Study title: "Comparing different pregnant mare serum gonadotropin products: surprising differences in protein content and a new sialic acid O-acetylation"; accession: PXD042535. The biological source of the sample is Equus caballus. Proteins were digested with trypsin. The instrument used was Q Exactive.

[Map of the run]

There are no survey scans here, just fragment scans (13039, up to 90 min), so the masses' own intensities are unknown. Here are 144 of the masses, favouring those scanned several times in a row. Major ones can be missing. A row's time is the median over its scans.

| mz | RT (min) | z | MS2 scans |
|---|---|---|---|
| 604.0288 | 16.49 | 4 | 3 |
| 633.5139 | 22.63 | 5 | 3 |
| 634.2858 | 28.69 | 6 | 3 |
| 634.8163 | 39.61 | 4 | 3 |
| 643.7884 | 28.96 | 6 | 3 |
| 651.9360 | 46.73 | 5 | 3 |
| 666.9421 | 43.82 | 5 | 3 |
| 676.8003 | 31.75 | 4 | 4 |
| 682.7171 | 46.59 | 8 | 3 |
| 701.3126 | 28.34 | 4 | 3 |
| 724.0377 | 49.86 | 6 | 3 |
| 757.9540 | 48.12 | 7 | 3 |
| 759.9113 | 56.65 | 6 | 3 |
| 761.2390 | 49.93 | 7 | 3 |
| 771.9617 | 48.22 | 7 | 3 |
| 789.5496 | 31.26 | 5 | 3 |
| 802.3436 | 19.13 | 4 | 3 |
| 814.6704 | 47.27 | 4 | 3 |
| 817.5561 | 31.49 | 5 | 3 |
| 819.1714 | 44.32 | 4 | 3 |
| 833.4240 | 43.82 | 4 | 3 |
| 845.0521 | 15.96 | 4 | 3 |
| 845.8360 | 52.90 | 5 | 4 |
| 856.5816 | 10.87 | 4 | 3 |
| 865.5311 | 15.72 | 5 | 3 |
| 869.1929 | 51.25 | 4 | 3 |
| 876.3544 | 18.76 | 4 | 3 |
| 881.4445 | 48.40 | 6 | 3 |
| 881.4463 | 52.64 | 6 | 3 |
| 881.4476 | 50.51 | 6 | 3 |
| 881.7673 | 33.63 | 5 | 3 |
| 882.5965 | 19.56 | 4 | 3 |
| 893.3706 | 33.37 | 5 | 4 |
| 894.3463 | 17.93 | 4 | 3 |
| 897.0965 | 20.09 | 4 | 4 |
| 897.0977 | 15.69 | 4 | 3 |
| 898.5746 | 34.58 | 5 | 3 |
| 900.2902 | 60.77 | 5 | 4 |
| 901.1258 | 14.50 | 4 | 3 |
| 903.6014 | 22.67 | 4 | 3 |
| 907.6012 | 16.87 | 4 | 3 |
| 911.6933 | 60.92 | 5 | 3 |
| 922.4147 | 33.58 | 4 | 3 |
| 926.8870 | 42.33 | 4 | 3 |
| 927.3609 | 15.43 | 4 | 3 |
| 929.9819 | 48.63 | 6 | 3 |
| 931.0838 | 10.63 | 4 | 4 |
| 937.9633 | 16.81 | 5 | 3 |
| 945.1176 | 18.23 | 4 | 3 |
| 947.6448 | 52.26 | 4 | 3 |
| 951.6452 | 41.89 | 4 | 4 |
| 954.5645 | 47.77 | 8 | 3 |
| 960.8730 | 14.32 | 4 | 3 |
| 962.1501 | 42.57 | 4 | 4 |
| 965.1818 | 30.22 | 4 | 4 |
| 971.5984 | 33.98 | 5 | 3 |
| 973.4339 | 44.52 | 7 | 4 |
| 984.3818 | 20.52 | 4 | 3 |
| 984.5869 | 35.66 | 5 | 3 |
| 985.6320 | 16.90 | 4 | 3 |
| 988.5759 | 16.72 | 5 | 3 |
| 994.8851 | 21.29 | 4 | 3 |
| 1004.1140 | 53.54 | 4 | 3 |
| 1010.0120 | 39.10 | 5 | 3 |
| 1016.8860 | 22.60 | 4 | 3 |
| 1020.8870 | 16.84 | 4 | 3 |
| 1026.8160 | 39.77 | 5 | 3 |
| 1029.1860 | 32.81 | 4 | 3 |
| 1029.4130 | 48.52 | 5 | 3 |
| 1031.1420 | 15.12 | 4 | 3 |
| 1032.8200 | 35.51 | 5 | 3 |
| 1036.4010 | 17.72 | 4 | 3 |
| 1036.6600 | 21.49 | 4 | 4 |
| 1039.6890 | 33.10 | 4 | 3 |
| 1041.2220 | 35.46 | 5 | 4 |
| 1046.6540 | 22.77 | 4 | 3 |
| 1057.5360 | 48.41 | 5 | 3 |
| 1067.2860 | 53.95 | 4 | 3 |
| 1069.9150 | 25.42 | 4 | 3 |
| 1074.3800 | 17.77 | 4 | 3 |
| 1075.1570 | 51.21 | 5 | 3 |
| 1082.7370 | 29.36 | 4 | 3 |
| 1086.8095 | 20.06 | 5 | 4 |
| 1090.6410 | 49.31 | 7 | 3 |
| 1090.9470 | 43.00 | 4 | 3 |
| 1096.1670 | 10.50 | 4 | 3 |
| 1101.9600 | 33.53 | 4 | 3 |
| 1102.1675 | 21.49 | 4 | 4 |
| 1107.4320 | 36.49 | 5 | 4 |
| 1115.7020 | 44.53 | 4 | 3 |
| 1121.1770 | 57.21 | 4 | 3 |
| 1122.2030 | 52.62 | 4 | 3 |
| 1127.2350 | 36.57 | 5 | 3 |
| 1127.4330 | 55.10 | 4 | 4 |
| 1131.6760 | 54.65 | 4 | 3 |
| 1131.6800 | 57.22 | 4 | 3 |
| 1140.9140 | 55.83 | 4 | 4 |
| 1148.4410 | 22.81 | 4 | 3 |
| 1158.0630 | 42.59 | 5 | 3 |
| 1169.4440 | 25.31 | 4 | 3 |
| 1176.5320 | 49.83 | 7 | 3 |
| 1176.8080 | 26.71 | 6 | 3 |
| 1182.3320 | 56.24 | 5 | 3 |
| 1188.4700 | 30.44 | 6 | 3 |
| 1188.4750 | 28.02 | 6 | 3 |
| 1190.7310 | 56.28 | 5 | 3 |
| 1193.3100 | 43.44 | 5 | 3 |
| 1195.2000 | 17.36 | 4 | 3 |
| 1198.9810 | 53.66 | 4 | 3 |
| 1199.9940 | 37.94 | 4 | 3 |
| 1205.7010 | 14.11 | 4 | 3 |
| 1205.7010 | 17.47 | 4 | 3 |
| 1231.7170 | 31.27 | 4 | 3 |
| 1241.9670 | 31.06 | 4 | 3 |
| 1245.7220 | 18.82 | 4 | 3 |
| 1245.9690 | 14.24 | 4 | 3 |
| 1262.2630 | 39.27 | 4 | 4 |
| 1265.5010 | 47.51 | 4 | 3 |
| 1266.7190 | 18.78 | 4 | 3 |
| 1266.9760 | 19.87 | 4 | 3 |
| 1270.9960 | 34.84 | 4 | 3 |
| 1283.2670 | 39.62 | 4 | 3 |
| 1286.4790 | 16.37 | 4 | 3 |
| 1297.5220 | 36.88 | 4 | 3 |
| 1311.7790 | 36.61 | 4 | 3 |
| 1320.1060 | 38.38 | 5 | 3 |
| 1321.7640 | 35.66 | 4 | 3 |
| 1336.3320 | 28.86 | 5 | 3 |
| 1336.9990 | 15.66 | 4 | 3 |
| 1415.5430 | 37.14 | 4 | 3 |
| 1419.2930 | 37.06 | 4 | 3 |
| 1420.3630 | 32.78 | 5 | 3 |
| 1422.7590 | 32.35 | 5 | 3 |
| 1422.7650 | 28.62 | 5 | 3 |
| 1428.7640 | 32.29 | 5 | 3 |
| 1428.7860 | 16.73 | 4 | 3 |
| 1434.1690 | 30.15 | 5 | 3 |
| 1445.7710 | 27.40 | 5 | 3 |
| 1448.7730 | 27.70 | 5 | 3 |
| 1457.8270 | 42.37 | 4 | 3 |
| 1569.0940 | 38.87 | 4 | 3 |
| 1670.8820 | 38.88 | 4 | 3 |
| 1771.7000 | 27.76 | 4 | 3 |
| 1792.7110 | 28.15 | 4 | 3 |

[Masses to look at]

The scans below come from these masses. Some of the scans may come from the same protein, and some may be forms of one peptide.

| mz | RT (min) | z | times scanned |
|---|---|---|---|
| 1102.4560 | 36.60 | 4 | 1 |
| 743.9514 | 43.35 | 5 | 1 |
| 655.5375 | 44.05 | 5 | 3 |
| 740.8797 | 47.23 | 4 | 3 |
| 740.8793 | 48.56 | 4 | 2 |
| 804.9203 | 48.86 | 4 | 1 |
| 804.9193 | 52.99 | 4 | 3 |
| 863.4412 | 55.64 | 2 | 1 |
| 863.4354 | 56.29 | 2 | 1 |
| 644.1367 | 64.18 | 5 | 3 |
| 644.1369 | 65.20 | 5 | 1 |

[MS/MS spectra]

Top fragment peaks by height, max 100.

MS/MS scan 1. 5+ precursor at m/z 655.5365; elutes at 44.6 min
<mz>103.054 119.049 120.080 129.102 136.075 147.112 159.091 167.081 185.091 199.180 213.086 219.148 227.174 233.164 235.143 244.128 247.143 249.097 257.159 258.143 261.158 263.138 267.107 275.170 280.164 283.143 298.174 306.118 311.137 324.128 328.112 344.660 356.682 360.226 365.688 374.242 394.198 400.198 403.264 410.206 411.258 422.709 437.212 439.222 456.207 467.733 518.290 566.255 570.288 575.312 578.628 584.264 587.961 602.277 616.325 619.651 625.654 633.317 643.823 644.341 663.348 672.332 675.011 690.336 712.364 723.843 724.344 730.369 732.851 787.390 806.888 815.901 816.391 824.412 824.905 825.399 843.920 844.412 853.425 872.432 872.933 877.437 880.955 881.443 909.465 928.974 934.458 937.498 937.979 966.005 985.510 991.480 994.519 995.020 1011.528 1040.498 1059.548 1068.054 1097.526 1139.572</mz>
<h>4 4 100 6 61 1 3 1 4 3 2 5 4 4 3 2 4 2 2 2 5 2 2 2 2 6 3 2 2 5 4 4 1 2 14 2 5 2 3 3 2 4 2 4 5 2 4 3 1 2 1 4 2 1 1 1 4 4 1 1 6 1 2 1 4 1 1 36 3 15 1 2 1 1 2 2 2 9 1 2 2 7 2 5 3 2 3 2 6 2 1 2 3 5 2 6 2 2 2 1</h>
Peak annotations: -
Putative peptide: unknown

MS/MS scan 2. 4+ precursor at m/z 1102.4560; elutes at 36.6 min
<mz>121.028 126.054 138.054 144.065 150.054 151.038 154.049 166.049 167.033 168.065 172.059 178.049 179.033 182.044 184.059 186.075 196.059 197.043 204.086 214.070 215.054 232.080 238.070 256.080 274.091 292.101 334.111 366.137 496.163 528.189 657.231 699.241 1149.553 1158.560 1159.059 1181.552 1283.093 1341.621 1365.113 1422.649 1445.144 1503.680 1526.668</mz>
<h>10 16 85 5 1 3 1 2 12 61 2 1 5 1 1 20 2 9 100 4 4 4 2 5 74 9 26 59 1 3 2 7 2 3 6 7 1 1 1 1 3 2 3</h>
Peak annotations: -
Putative peptide: no reliable match

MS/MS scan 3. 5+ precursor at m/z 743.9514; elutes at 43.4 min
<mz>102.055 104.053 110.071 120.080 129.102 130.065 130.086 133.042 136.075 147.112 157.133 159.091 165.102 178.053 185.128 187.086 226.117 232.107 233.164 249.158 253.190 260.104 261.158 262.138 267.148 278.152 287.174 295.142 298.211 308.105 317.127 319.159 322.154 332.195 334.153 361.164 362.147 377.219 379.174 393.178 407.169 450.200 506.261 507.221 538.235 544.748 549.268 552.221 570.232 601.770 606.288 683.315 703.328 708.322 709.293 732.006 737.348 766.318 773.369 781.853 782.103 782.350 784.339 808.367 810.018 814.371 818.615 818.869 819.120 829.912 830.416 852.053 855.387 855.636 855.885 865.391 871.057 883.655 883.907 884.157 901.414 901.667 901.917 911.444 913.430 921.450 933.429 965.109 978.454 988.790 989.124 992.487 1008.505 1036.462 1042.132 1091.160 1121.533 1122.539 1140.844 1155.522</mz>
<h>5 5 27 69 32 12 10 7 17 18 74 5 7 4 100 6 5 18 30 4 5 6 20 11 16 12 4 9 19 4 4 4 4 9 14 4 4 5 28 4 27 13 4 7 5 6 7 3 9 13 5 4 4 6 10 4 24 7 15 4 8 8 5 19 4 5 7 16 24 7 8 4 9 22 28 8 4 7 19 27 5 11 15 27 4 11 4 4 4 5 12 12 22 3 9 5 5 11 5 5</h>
Peak annotations: [(147.11, "y1 +K"), (262.14, "y2 +D"), (393.18, "y3 +M"), (450.20, "y4 +G"), (549.27, "y5 +V"), (709.29, "y6 +C[+57.0215]"), (808.37, "y7 +V"), (921.45, "y8 +I"), (992.49, "y9 +A"), (1121.53, "y10 +E"), (965.11, "y24 3+"), (988.79, "y25 3+ +A"), (1042.13, "y26 3+ +C[+57.0215]"), (1091.16, "y27 3+ +F"), (185.13, "b2 +IA"), (298.21, "b3 +L"), (129.10, "y1-H2O"), (130.09, "y1-NH3"), (157.13, "a2"), (317.13, "internal C[+57.0215]VG"), (332.20, "internal ALF"), (102.06, "imm. E"), (104.05, "imm. M"), (110.07, "imm. H"), (120.08, "imm. F"), (133.04, "imm. C(cam)"), (989.12, "y25 3+ iso1")]
Putative peptide: IALFFC[+57.0215]ADKANVTEEQMREFH[+57.0215]EAIVC[+57.0215]VGMDK
Match confidence: 0.25
Alternative assignments: IALFFC[+57.0215]ADK[+57.0215]ANVTEEQMREFHEAIVC[+57.0215]VGMDK (0.15); IALFFC[+57.0215]ADKANVTEEQM[+57.0215]REFHEAIVC[+57.0215]VGMDK (0.10); IALFFC[+57.0215]AD[+57.0215]KANVTEEQMREFHEAIVC[+57.0215]VGMDK (0.05)
From: Lipocalin/cytosolic fatty-acid binding domain-containing protein (LOC100050100, A0A9L0RPN5), if the peptide is right

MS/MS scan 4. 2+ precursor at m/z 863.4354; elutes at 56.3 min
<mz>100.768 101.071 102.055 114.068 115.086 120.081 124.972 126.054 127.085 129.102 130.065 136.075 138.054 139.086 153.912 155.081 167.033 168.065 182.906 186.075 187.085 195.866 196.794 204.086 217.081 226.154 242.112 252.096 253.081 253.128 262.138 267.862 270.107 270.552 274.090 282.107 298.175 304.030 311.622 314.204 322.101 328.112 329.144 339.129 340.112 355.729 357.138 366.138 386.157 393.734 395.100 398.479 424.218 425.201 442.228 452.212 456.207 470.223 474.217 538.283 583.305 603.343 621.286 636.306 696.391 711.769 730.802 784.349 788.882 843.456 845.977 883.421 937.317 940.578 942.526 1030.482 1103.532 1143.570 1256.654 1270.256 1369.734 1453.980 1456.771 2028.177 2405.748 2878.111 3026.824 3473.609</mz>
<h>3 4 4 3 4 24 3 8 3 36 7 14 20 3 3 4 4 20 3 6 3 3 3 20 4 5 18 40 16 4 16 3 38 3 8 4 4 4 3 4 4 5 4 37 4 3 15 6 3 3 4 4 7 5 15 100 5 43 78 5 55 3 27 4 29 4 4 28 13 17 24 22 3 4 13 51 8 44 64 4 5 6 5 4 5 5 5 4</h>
Peak annotations: [(262.14, "y2 +DK"), (474.22, "y4 +PD"), (621.29, "y5 +F"), (784.35, "y6 +Y"), (883.42, "y7 +V"), (1030.48, "y8 +F"), (1143.57, "y9 +L"), (1256.65, "y10 +I"), (1369.73, "y11 +I"), (1456.77, "y12 +S"), (270.11, "b2 +[+57.0215]-DP"), (357.14, "b3 +S"), (470.22, "b4 +I"), (583.31, "b5 +I"), (696.39, "b6 +L"), (843.46, "b7 +F"), (942.53, "b8 +V"), (129.10, "y1-H2O"), (456.21, "y4-H2O"), (252.10, "b2-H2O"), (339.13, "b3-H2O"), (452.21, "b4-H2O"), (242.11, "a2"), (329.14, "a3"), (442.23, "a4"), (298.18, "internal PSI"), (314.20, "internal SII"), (328.11, "internal PDD"), (120.08, "imm. F"), (136.08, "imm. Y")]
Putative peptide: [+57.0215]-DPSIILFVYFPDDK
Match confidence: 0.70
Alternative assignments: D[+57.0215]PSIILFVYFPDDK (0.05)
From: Lipocalin/cytosolic fatty-acid binding domain-containing protein (LOC100050100, A0A9L0RPN5), if the peptide is right

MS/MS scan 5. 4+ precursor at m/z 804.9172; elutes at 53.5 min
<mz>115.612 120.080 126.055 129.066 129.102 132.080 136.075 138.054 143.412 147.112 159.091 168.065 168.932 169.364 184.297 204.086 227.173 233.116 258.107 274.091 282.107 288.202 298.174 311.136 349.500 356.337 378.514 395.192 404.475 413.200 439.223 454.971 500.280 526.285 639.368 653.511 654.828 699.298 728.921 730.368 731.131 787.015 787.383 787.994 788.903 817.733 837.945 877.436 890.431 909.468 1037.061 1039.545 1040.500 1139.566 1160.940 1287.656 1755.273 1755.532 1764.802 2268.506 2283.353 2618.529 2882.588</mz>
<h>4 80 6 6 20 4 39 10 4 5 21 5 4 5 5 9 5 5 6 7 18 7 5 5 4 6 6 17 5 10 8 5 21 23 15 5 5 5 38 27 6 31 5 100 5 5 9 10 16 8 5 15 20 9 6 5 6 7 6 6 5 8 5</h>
Peak annotations: [(147.11, "y1 +K"), (877.44, "y7"), (439.22, "y7 2+"), (1040.50, "y8 +Y"), (1139.57, "y9 +V"), (730.37, "b6"), (909.47, "b15 2+"), (1039.55, "b17 2+ +LF"), (129.10, "y1-H2O"), (500.28, "y4-H2O"), (787.38, "b13-H2O 2+"), (298.17, "internal PSI"), (413.20, "internal DPSI"), (120.08, "imm. F"), (136.08, "imm. Y"), (159.09, "imm. W")]
Putative peptide: EH[+57.0215]IGHVWFTKDPSIILFVYFPDDKQK
Match confidence: 0.20
Alternative assignments: EHIGH[+57.0215]VWFTKDPSIILFVYFPDDKQK (0.10)
From: Lipocalin/cytosolic fatty-acid binding domain-containing protein (LOC100050100, A0A9L0RPN5), if the peptide is right

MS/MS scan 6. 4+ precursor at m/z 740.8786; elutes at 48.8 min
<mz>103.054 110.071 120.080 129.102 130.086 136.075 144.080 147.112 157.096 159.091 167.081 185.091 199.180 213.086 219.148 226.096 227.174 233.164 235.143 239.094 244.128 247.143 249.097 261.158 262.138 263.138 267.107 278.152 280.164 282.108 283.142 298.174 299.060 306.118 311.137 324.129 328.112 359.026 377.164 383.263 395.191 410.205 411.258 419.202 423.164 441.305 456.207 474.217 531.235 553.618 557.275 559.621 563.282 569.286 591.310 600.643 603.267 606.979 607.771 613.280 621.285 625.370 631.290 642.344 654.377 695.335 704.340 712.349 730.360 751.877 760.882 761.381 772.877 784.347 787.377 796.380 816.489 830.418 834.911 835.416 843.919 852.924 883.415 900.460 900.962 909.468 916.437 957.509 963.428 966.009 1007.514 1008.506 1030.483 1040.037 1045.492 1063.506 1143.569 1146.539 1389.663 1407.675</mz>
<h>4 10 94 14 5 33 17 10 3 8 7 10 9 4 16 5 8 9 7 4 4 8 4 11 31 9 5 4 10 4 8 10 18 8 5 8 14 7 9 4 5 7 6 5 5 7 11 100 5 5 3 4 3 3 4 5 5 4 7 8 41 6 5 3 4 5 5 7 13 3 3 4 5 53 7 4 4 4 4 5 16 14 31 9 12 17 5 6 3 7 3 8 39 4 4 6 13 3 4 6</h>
Peak annotations: [(147.11, "y1 +K"), (262.14, "y2 +D"), (377.16, "y3 +D"), (474.22, "y4 +P"), (621.29, "y5 +F"), (784.35, "y6 +Y"), (883.42, "y7 +V"), (1030.48, "y8 +F"), (1143.57, "y9 +L"), (324.13, "b2 +EH[+57.0215]"), (631.29, "b5 +IGH"), (730.36, "b6 +V"), (244.13, "b6 3+"), (916.44, "b7 +W"), (1063.51, "b8 +F"), (1407.68, "b11 +TKD"), (704.34, "b11 2+"), (796.38, "b13 2+ +PS"), (852.92, "b14 2+ +I"), (909.47, "b15 2+ +I"), (966.01, "b16 2+ +L"), (900.46, "b22 3+"), (129.10, "y1-H2O"), (130.09, "y1-NH3"), (456.21, "y4-H2O"), (563.28, "y9-H2O 2+"), (306.12, "b2-H2O"), (419.20, "b3-H2O"), (613.28, "b5-H2O"), (712.35, "b6-H2O"), (1045.49, "b8-H2O"), (1146.54, "b9-H2O"), (1389.66, "b11-H2O"), (695.34, "b11-H2O 2+"), (787.38, "b13-H2O 2+"), (843.92, "b14-H2O 2+"), (157.10, "internal PS-CO"), (167.08, "internal PS-H2O"), (185.09, "internal PS"), (199.18, "internal II-CO"), (213.09, "internal DP"), (219.15, "internal FV-CO"), (227.17, "internal II"), (233.16, "internal LF-CO"), (235.14, "internal VY-CO"), (247.14, "internal FV"), (261.16, "internal LF"), (263.14, "internal VY"), (280.16, "internal PSI-H2O"), (283.14, "internal YF-CO"), (298.17, "internal PSI"), (311.14, "internal YF"), (328.11, "internal PDD"), (410.21, "internal FVY"), (411.26, "internal PSII"), (557.28, "internal FVYF"), (110.07, "imm. H"), (120.08, "imm. F"), (136.08, "imm. Y"), (159.09, "imm. W")]
Putative peptide: EH[+57.0215]IGHVWFTKDPSIILFVYFPDDK
Match confidence: 0.55
Alternative assignments: EHIGH[+57.0215]VWFTKDPSIILFVYFPDDK (0.10); E[+57.0215]HIGHVWFTKDPSIILFVYFPDDK (0.05)
From: Lipocalin/cytosolic fatty-acid binding domain-containing protein (LOC100050100, A0A9L0RPN5), if the peptide is right

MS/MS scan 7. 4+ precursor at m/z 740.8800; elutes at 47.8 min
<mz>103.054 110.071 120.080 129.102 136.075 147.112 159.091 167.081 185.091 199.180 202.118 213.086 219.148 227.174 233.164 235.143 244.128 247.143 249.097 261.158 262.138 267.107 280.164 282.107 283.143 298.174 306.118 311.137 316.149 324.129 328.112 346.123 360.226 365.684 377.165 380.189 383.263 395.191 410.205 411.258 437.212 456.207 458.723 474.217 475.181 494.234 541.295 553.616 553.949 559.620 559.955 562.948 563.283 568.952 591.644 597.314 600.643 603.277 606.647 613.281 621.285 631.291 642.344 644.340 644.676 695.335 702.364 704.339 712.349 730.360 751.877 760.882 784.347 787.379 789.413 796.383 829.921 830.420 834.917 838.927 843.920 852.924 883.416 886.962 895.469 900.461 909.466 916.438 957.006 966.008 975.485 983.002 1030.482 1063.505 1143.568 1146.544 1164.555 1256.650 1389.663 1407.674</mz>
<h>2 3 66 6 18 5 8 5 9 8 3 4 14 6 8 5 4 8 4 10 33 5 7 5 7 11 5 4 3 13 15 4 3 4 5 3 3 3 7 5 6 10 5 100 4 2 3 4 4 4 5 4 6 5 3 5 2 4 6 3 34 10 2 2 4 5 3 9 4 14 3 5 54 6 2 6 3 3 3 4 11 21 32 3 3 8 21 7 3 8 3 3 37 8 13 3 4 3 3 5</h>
Peak annotations: [(147.11, "y1 +K"), (262.14, "y2 +D"), (377.17, "y3 +D"), (474.22, "y4 +P"), (621.29, "y5 +F"), (784.35, "y6 +Y"), (883.42, "y7 +V"), (1030.48, "y8 +F"), (1143.57, "y9 +L"), (1256.65, "y10 +I"), (324.13, "b2 +EH[+57.0215]"), (437.21, "b3 +I"), (494.23, "b4 +G"), (631.29, "b5 +H"), (316.15, "b5 2+"), (730.36, "b6 +V"), (365.68, "b6 2+"), (244.13, "b6 3+"), (916.44, "b7 +W"), (458.72, "b7 2+"), (1063.51, "b8 +F"), (1164.56, "b9 +T"), (1407.67, "b11 +KD"), (704.34, "b11 2+"), (796.38, "b13 2+ +PS"), (852.92, "b14 2+ +I"), (568.95, "b14 3+"), (909.47, "b15 2+ +I"), (606.65, "b15 3+"), (966.01, "b16 2+ +L"), (644.34, "b16 3+"), (900.46, "b22 3+"), (129.10, "y1-H2O"), (456.21, "y4-H2O"), (603.28, "y5-H2O"), (563.28, "y9-H2O 2+"), (306.12, "b2-H2O"), (613.28, "b5-H2O"), (712.35, "b6-H2O"), (1146.54, "b9-H2O"), (1389.66, "b11-H2O"), (695.34, "b11-H2O 2+"), (787.38, "b13-H2O 2+"), (843.92, "b14-H2O 2+"), (957.01, "b16-H2O 2+"), (702.36, "a6"), (167.08, "internal PS-H2O"), (185.09, "internal PS"), (199.18, "internal II-CO"), (213.09, "internal DP"), (219.15, "internal FV-CO"), (227.17, "internal II"), (233.16, "internal LF-CO"), (247.14, "internal FV"), (261.16, "internal LF"), (280.16, "internal PSI-H2O"), (283.14, "internal YF-CO"), (298.17, "internal PSI"), (311.14, "internal YF"), (328.11, "internal PDD"), (360.23, "internal LFV"), (410.21, "internal FVY"), (411.26, "internal PSII"), (475.18, "internal FPDD"), (110.07, "imm. H"), (120.08, "imm. F"), (136.08, "imm. Y"), (159.09, "imm. W"), (644.68, "b16 3+ iso1")]
Putative peptide: EH[+57.0215]IGHVWFTKDPSIILFVYFPDDK
Match confidence: 0.35
Alternative assignments: [+57.0215]-EHIGHVWFTKDPSIILFVYFPDDK (0.30)
From: Lipocalin/cytosolic fatty-acid binding domain-containing protein (LOC100050100, A0A9L0RPN5), if the peptide is right

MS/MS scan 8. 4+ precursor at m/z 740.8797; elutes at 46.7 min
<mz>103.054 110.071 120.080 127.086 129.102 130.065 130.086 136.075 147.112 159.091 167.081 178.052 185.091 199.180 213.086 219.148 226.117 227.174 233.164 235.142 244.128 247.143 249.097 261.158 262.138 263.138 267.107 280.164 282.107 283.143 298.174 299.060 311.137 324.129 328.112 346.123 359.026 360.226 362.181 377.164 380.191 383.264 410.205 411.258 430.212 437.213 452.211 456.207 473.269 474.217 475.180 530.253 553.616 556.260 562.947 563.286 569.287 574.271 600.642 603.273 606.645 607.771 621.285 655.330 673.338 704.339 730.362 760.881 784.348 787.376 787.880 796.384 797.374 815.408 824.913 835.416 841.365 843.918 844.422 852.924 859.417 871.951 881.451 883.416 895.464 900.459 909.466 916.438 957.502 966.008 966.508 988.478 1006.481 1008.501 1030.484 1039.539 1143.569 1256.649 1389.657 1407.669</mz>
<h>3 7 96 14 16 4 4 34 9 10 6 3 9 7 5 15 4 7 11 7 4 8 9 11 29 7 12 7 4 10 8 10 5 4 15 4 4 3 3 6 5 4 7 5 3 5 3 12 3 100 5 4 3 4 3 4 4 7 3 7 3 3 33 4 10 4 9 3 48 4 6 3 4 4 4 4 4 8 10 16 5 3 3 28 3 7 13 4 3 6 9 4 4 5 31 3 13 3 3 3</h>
Peak annotations: [(147.11, "y1 +K"), (262.14, "y2 +D"), (377.16, "y3 +D"), (474.22, "y4 +P"), (621.29, "y5 +F"), (784.35, "y6 +Y"), (883.42, "y7 +V"), (1030.48, "y8 +F"), (1143.57, "y9 +L"), (1256.65, "y10 +I"), (267.11, "b2 +EH"), (380.19, "b3 +I"), (437.21, "b4 +G"), (574.27, "b5 +H"), (673.34, "b6 +V"), (859.42, "b7 +W"), (430.21, "b7 2+"), (1006.48, "b8 +F"), (1407.67, "b11 +TK[+57.0215]D"), (704.34, "b11 2+"), (796.38, "b13 2+ +PS"), (852.92, "b14 2+ +I"), (909.47, "b15 2+ +I"), (606.65, "b15 3+"), (966.01, "b16 2+ +L"), (1039.54, "b17 2+ +F"), (900.46, "b22 3+"), (129.10, "y1-H2O"), (130.09, "y1-NH3"), (244.13, "y2-H2O"), (456.21, "y4-H2O"), (603.27, "y5-H2O"), (563.29, "y9-H2O 2+"), (249.10, "b2-H2O"), (362.18, "b3-H2O"), (556.26, "b5-H2O"), (655.33, "b6-H2O"), (988.48, "b8-H2O"), (1389.66, "b11-H2O"), (787.38, "b13-H2O 2+"), (843.92, "b14-H2O 2+"), (957.50, "b16-NH3 2+"), (167.08, "internal PS-H2O"), (185.09, "internal PS"), (199.18, "internal II-CO"), (213.09, "internal DP"), (219.15, "internal FV-CO"), (227.17, "internal II"), (233.16, "internal LF-CO"), (235.14, "internal VY-CO"), (247.14, "internal FV"), (261.16, "internal LF"), (263.14, "internal VY"), (280.16, "internal PSI-H2O"), (283.14, "internal YF-CO"), (298.17, "internal PSI"), (311.14, "internal YF"), (328.11, "internal PDD"), (360.23, "internal LFV"), (410.21, "internal FVY"), (411.26, "internal PSII"), (475.18, "internal FPDD"), (110.07, "imm. H"), (120.08, "imm. F"), (136.08, "imm. Y"), (159.09, "imm. W"), (787.88, "b13-H2O 2+ iso1"), (844.42, "b14-H2O 2+ iso1"), (966.51, "b16 2+ iso1")]
Putative peptide: EHIGHVWFTK[+57.0215]DPSIILFVYFPDDK
Match confidence: 0.50
Alternative assignments: EHIGHVWFTKD[+57.0215]PSIILFVYFPDDK (0.25)
From: Lipocalin/cytosolic fatty-acid binding domain-containing protein (LOC100050100, A0A9L0RPN5), if the peptide is right

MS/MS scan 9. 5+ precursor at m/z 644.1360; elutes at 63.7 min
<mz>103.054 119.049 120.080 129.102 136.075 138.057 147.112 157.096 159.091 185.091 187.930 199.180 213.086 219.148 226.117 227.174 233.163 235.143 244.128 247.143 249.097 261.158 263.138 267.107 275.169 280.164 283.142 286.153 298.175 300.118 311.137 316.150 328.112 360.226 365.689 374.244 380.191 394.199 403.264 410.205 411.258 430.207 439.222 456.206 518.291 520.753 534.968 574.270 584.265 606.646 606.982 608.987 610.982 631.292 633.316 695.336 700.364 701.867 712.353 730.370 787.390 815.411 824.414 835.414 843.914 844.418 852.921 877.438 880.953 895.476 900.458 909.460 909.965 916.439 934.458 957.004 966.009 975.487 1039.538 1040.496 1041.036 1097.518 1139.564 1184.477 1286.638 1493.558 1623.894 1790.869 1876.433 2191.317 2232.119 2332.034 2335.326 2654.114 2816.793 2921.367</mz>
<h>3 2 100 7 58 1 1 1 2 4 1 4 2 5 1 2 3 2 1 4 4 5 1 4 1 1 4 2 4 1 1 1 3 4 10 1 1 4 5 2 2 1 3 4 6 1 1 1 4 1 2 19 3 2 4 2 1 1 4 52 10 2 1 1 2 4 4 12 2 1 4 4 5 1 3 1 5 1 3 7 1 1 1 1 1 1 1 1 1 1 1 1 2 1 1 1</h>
Peak annotations: [(147.11, "y1 +K"), (275.17, "y2 +Q"), (403.26, "y3 +K"), (518.29, "y4 +D"), (633.32, "y5 +D"), (877.44, "y7 +FP"), (439.22, "y7 2+"), (1040.50, "y8 +Y"), (520.75, "y8 2+"), (1139.56, "y9 +V"), (1286.64, "y10 +F"), (700.36, "y11 2+ +L"), (267.11, "b2 +EH"), (380.19, "b3 +I"), (631.29, "b5 +GH[+57.0215]"), (316.15, "b5 2+"), (244.13, "b6 3+ +V"), (916.44, "b7 +W"), (852.92, "b14 2+"), (909.46, "b15 2+ +I"), (606.65, "b15 3+"), (966.01, "b16 2+ +L"), (1039.54, "b17 2+ +F"), (900.46, "b22 3+"), (129.10, "y1-H2O"), (249.10, "b2-H2O"), (712.35, "b6-H2O"), (695.34, "b11-H2O 2+"), (843.91, "b14-H2O 2+"), (844.42, "b14-NH3 2+"), (957.00, "b16-H2O 2+"), (157.10, "internal PS-CO"), (185.09, "internal PS"), (199.18, "internal II-CO"), (213.09, "internal DP"), (219.15, "internal FV-CO"), (227.17, "internal II"), (233.16, "internal LF-CO"), (235.14, "internal VY-CO"), (247.14, "internal FV"), (261.16, "internal LF"), (263.14, "internal VY"), (280.16, "internal PSI-H2O"), (283.14, "internal YF-CO"), (286.15, "internal VW"), (298.18, "internal PSI"), (300.12, "internal DPS"), (311.14, "internal YF"), (328.11, "internal PDD"), (360.23, "internal LFV"), (374.24, "internal ILF"), (410.21, "internal FVY"), (411.26, "internal PSII"), (456.21, "internal PDDK"), (584.27, "internal PDDKQ"), (120.08, "imm. F"), (136.08, "imm. Y"), (159.09, "imm. W"), (606.98, "b15 3+ iso1"), (909.97, "b15 2+ iso1")]
Putative peptide: EHIGH[+57.0215]VWFTKDPSIILFVYFPDDKQK
Match confidence: 0.70
From: Lipocalin/cytosolic fatty-acid binding domain-containing protein (LOC100050100, A0A9L0RPN5), if the peptide is right

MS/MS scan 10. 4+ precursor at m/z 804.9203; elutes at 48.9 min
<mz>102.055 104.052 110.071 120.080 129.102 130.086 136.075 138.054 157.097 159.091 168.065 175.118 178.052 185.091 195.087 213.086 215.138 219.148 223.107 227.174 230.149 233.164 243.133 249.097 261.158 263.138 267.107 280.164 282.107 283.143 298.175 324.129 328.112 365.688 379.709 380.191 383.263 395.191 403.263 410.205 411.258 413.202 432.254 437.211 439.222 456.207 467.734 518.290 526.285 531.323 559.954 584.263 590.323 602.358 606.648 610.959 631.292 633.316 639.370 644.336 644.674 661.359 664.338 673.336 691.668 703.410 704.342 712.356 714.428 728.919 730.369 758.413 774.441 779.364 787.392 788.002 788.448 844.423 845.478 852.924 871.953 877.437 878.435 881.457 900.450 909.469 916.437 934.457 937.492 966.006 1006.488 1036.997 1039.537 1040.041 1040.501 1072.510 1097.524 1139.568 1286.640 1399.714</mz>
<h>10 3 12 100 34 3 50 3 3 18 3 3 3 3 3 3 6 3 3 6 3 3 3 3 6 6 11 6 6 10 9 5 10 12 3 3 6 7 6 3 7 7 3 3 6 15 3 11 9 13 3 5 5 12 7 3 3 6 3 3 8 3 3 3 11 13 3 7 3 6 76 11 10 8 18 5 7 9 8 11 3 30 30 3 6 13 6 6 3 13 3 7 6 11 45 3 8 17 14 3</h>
Peak annotations: [(403.26, "y3 +KQK"), (518.29, "y4 +D"), (633.32, "y5 +D"), (877.44, "y7 +FP"), (439.22, "y7 2+"), (1040.50, "y8 +Y"), (1139.57, "y9 +V"), (1286.64, "y10 +F"), (1399.71, "y11 +L"), (267.11, "b2 +EH"), (380.19, "b3 +I"), (437.21, "b4 +G"), (631.29, "b5 +H[+57.0215]"), (365.69, "b6 2+ +V"), (916.44, "b7 +W"), (704.34, "b11 2+"), (852.92, "b14 2+ +PSI"), (909.47, "b15 2+ +I"), (606.65, "b15 3+"), (966.01, "b16 2+ +L"), (644.34, "b16 3+"), (1039.54, "b17 2+ +F"), (900.45, "b22 3+"), (129.10, "y1-H2O"), (130.09, "y1-NH3"), (249.10, "b2-H2O"), (712.36, "b6-H2O"), (102.06, "a1"), (157.10, "internal PS-CO"), (185.09, "internal PS"), (213.09, "internal DP"), (227.17, "internal II"), (230.15, "internal TK"), (233.16, "internal LF-CO"), (261.16, "internal LF"), (263.14, "internal VY"), (280.16, "internal PSI-H2O"), (298.18, "internal PSI"), (328.11, "internal PDD"), (410.21, "internal FVY"), (411.26, "internal PSII"), (413.20, "internal DPSI"), (456.21, "internal PDDK"), (584.26, "internal PDDKQ"), (110.07, "imm. H"), (120.08, "imm. F"), (136.08, "imm. Y"), (159.09, "imm. W"), (878.44, "y7 iso1"), (1040.04, "b17 2+ iso1")]
Putative peptide: EHIGH[+57.0215]VWFTKDPSIILFVYFPDDKQK
Match confidence: 0.60
Alternative assignments: EHIGHVWFTK[+57.0215]DPSIILFVYFPDDKQK (0.05)
From: Lipocalin/cytosolic fatty-acid binding domain-containing protein (LOC100050100, A0A9L0RPN5), if the peptide is right

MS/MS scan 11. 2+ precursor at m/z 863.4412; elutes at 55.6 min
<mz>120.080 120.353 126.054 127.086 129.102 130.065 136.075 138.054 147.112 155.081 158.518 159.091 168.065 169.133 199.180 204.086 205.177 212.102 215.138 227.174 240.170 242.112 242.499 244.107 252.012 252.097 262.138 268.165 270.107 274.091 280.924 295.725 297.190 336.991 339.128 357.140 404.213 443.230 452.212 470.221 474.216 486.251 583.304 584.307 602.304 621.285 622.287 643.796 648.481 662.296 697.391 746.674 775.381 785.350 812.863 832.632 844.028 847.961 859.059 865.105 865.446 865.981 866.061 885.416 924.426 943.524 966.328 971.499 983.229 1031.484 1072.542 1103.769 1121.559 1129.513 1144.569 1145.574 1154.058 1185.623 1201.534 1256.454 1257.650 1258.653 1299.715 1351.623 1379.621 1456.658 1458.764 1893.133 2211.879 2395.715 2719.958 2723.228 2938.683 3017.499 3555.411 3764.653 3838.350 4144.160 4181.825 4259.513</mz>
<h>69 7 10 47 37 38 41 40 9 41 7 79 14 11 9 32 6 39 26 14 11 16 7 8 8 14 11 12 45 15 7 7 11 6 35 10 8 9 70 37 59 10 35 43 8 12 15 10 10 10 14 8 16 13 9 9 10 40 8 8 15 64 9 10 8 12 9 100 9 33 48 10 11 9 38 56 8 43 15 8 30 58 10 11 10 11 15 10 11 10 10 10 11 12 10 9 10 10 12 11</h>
Peak annotations: [(147.11, "y1 +K"), (262.14, "y2 +D"), (474.22, "y4 +PD"), (621.29, "y5 +F"), (270.11, "b2 +[+57.0215]-DP"), (357.14, "b3 +S"), (470.22, "b4 +I"), (583.30, "b5 +I"), (129.10, "y1-H2O"), (252.10, "b2-H2O"), (339.13, "b3-H2O"), (452.21, "b4-H2O"), (242.11, "a2"), (120.08, "imm. F"), (136.08, "imm. Y")]
Putative peptide: [+57.0215]-DPSIILFVYFPDDK
Match confidence: 0.60
Alternative assignments: D[+57.0215]PSIILFVYFPDDK (0.10)
From: Lipocalin/cytosolic fatty-acid binding domain-containing protein (LOC100050100, A0A9L0RPN5), if the peptide is right

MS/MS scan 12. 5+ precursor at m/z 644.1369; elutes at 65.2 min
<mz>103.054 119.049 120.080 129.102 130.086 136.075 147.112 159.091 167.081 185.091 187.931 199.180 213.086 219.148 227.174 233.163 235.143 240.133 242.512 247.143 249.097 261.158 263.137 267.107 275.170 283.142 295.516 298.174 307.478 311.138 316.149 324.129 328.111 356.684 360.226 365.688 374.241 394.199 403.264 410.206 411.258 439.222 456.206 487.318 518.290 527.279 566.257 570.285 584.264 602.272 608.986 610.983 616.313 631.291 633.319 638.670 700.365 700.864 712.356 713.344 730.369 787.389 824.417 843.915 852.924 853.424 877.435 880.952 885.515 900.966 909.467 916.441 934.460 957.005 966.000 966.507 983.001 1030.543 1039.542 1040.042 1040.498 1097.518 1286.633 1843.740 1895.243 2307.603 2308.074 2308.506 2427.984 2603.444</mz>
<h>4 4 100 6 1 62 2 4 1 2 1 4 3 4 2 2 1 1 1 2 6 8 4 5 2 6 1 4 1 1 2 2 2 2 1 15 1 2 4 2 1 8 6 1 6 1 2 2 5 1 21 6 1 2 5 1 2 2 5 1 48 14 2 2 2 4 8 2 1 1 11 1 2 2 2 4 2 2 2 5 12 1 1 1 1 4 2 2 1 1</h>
Peak annotations: [(147.11, "y1 +K"), (275.17, "y2 +Q"), (403.26, "y3 +K"), (518.29, "y4 +D"), (633.32, "y5 +D"), (877.44, "y7 +FP"), (439.22, "y7 2+"), (1040.50, "y8 +Y"), (570.29, "y9 2+ +V"), (1286.63, "y10 +F"), (700.37, "y11 2+ +L"), (267.11, "b2 +EH"), (631.29, "b5 +IGH[+57.0215]"), (316.15, "b5 2+"), (916.44, "b7 +VW"), (852.92, "b14 2+"), (909.47, "b15 2+ +I"), (966.00, "b16 2+ +L"), (1039.54, "b17 2+ +F"), (129.10, "y1-H2O"), (130.09, "y1-NH3"), (713.34, "y6-NH3"), (249.10, "b2-H2O"), (712.36, "b6-H2O"), (843.92, "b14-H2O 2+"), (957.01, "b16-H2O 2+"), (1030.54, "b17-H2O 2+"), (167.08, "internal PS-H2O"), (185.09, "internal PS"), (199.18, "internal II-CO"), (213.09, "internal DP"), (219.15, "internal FV-CO"), (227.17, "internal II"), (233.16, "internal LF-CO"), (235.14, "internal VY-CO"), (247.14, "internal FV"), (261.16, "internal LF"), (263.14, "internal VY"), (283.14, "internal YF-CO"), (298.17, "internal PSI"), (311.14, "internal YF"), (328.11, "internal PDD"), (360.23, "internal LFV"), (374.24, "internal ILF"), (410.21, "internal FVY"), (411.26, "internal PSII"), (456.21, "internal PDDK"), (584.26, "internal PDDKQ"), (120.08, "imm. F"), (136.08, "imm. Y"), (159.09, "imm. W"), (700.86, "y11 2+ iso1"), (966.51, "b16 2+ iso1"), (1040.04, "b17 2+ iso1")]
Putative peptide: EHIGH[+57.0215]VWFTKDPSIILFVYFPDDKQK
Match confidence: 0.70
From: Lipocalin/cytosolic fatty-acid binding domain-containing protein (LOC100050100, A0A9L0RPN5), if the peptide is right

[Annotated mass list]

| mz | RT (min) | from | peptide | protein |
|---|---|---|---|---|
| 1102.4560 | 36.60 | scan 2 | unknown | - |
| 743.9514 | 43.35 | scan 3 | IALFFC[+57.0215]ADKANVTEEQMREFH[+57.0215]EAIVC[+57.0215]VGMDK (only a guess) | Lipocalin/cytosolic fatty-acid binding domain-containing protein (A0A9L0RPN5), if the peptide is right |
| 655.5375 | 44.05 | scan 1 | unknown | - |
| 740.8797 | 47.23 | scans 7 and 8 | EHIGHVWFTK[+57.0215]DPSIILFVYFPDDK (uncertain) | Lipocalin/cytosolic fatty-acid binding domain-containing protein (A0A9L0RPN5), if the peptide is right |
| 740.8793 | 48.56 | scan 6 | EH[+57.0215]IGHVWFTKDPSIILFVYFPDDK (uncertain) | Lipocalin/cytosolic fatty-acid binding domain-containing protein (A0A9L0RPN5), if the peptide is right |
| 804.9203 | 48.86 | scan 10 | EHIGH[+57.0215]VWFTKDPSIILFVYFPDDKQK (uncertain) | Lipocalin/cytosolic fatty-acid binding domain-containing protein (A0A9L0RPN5), if the peptide is right |
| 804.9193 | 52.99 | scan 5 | EH[+57.0215]IGHVWFTKDPSIILFVYFPDDKQK (only a guess) | Lipocalin/cytosolic fatty-acid binding domain-containing protein (A0A9L0RPN5), if the peptide is right |
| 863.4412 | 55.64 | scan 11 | [+57.0215]-DPSIILFVYFPDDK (uncertain) | Lipocalin/cytosolic fatty-acid binding domain-containing protein (A0A9L0RPN5), if the peptide is right |
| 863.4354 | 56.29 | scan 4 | [+57.0215]-DPSIILFVYFPDDK (uncertain) | Lipocalin/cytosolic fatty-acid binding domain-containing protein (A0A9L0RPN5), if the peptide is right |
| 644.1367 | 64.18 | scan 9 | EHIGH[+57.0215]VWFTKDPSIILFVYFPDDKQK (uncertain) | Lipocalin/cytosolic fatty-acid binding domain-containing protein (A0A9L0RPN5), if the peptide is right |
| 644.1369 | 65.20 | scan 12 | EHIGH[+57.0215]VWFTKDPSIILFVYFPDDKQK (uncertain) | Lipocalin/cytosolic fatty-acid binding domain-containing protein (A0A9L0RPN5), if the peptide is right |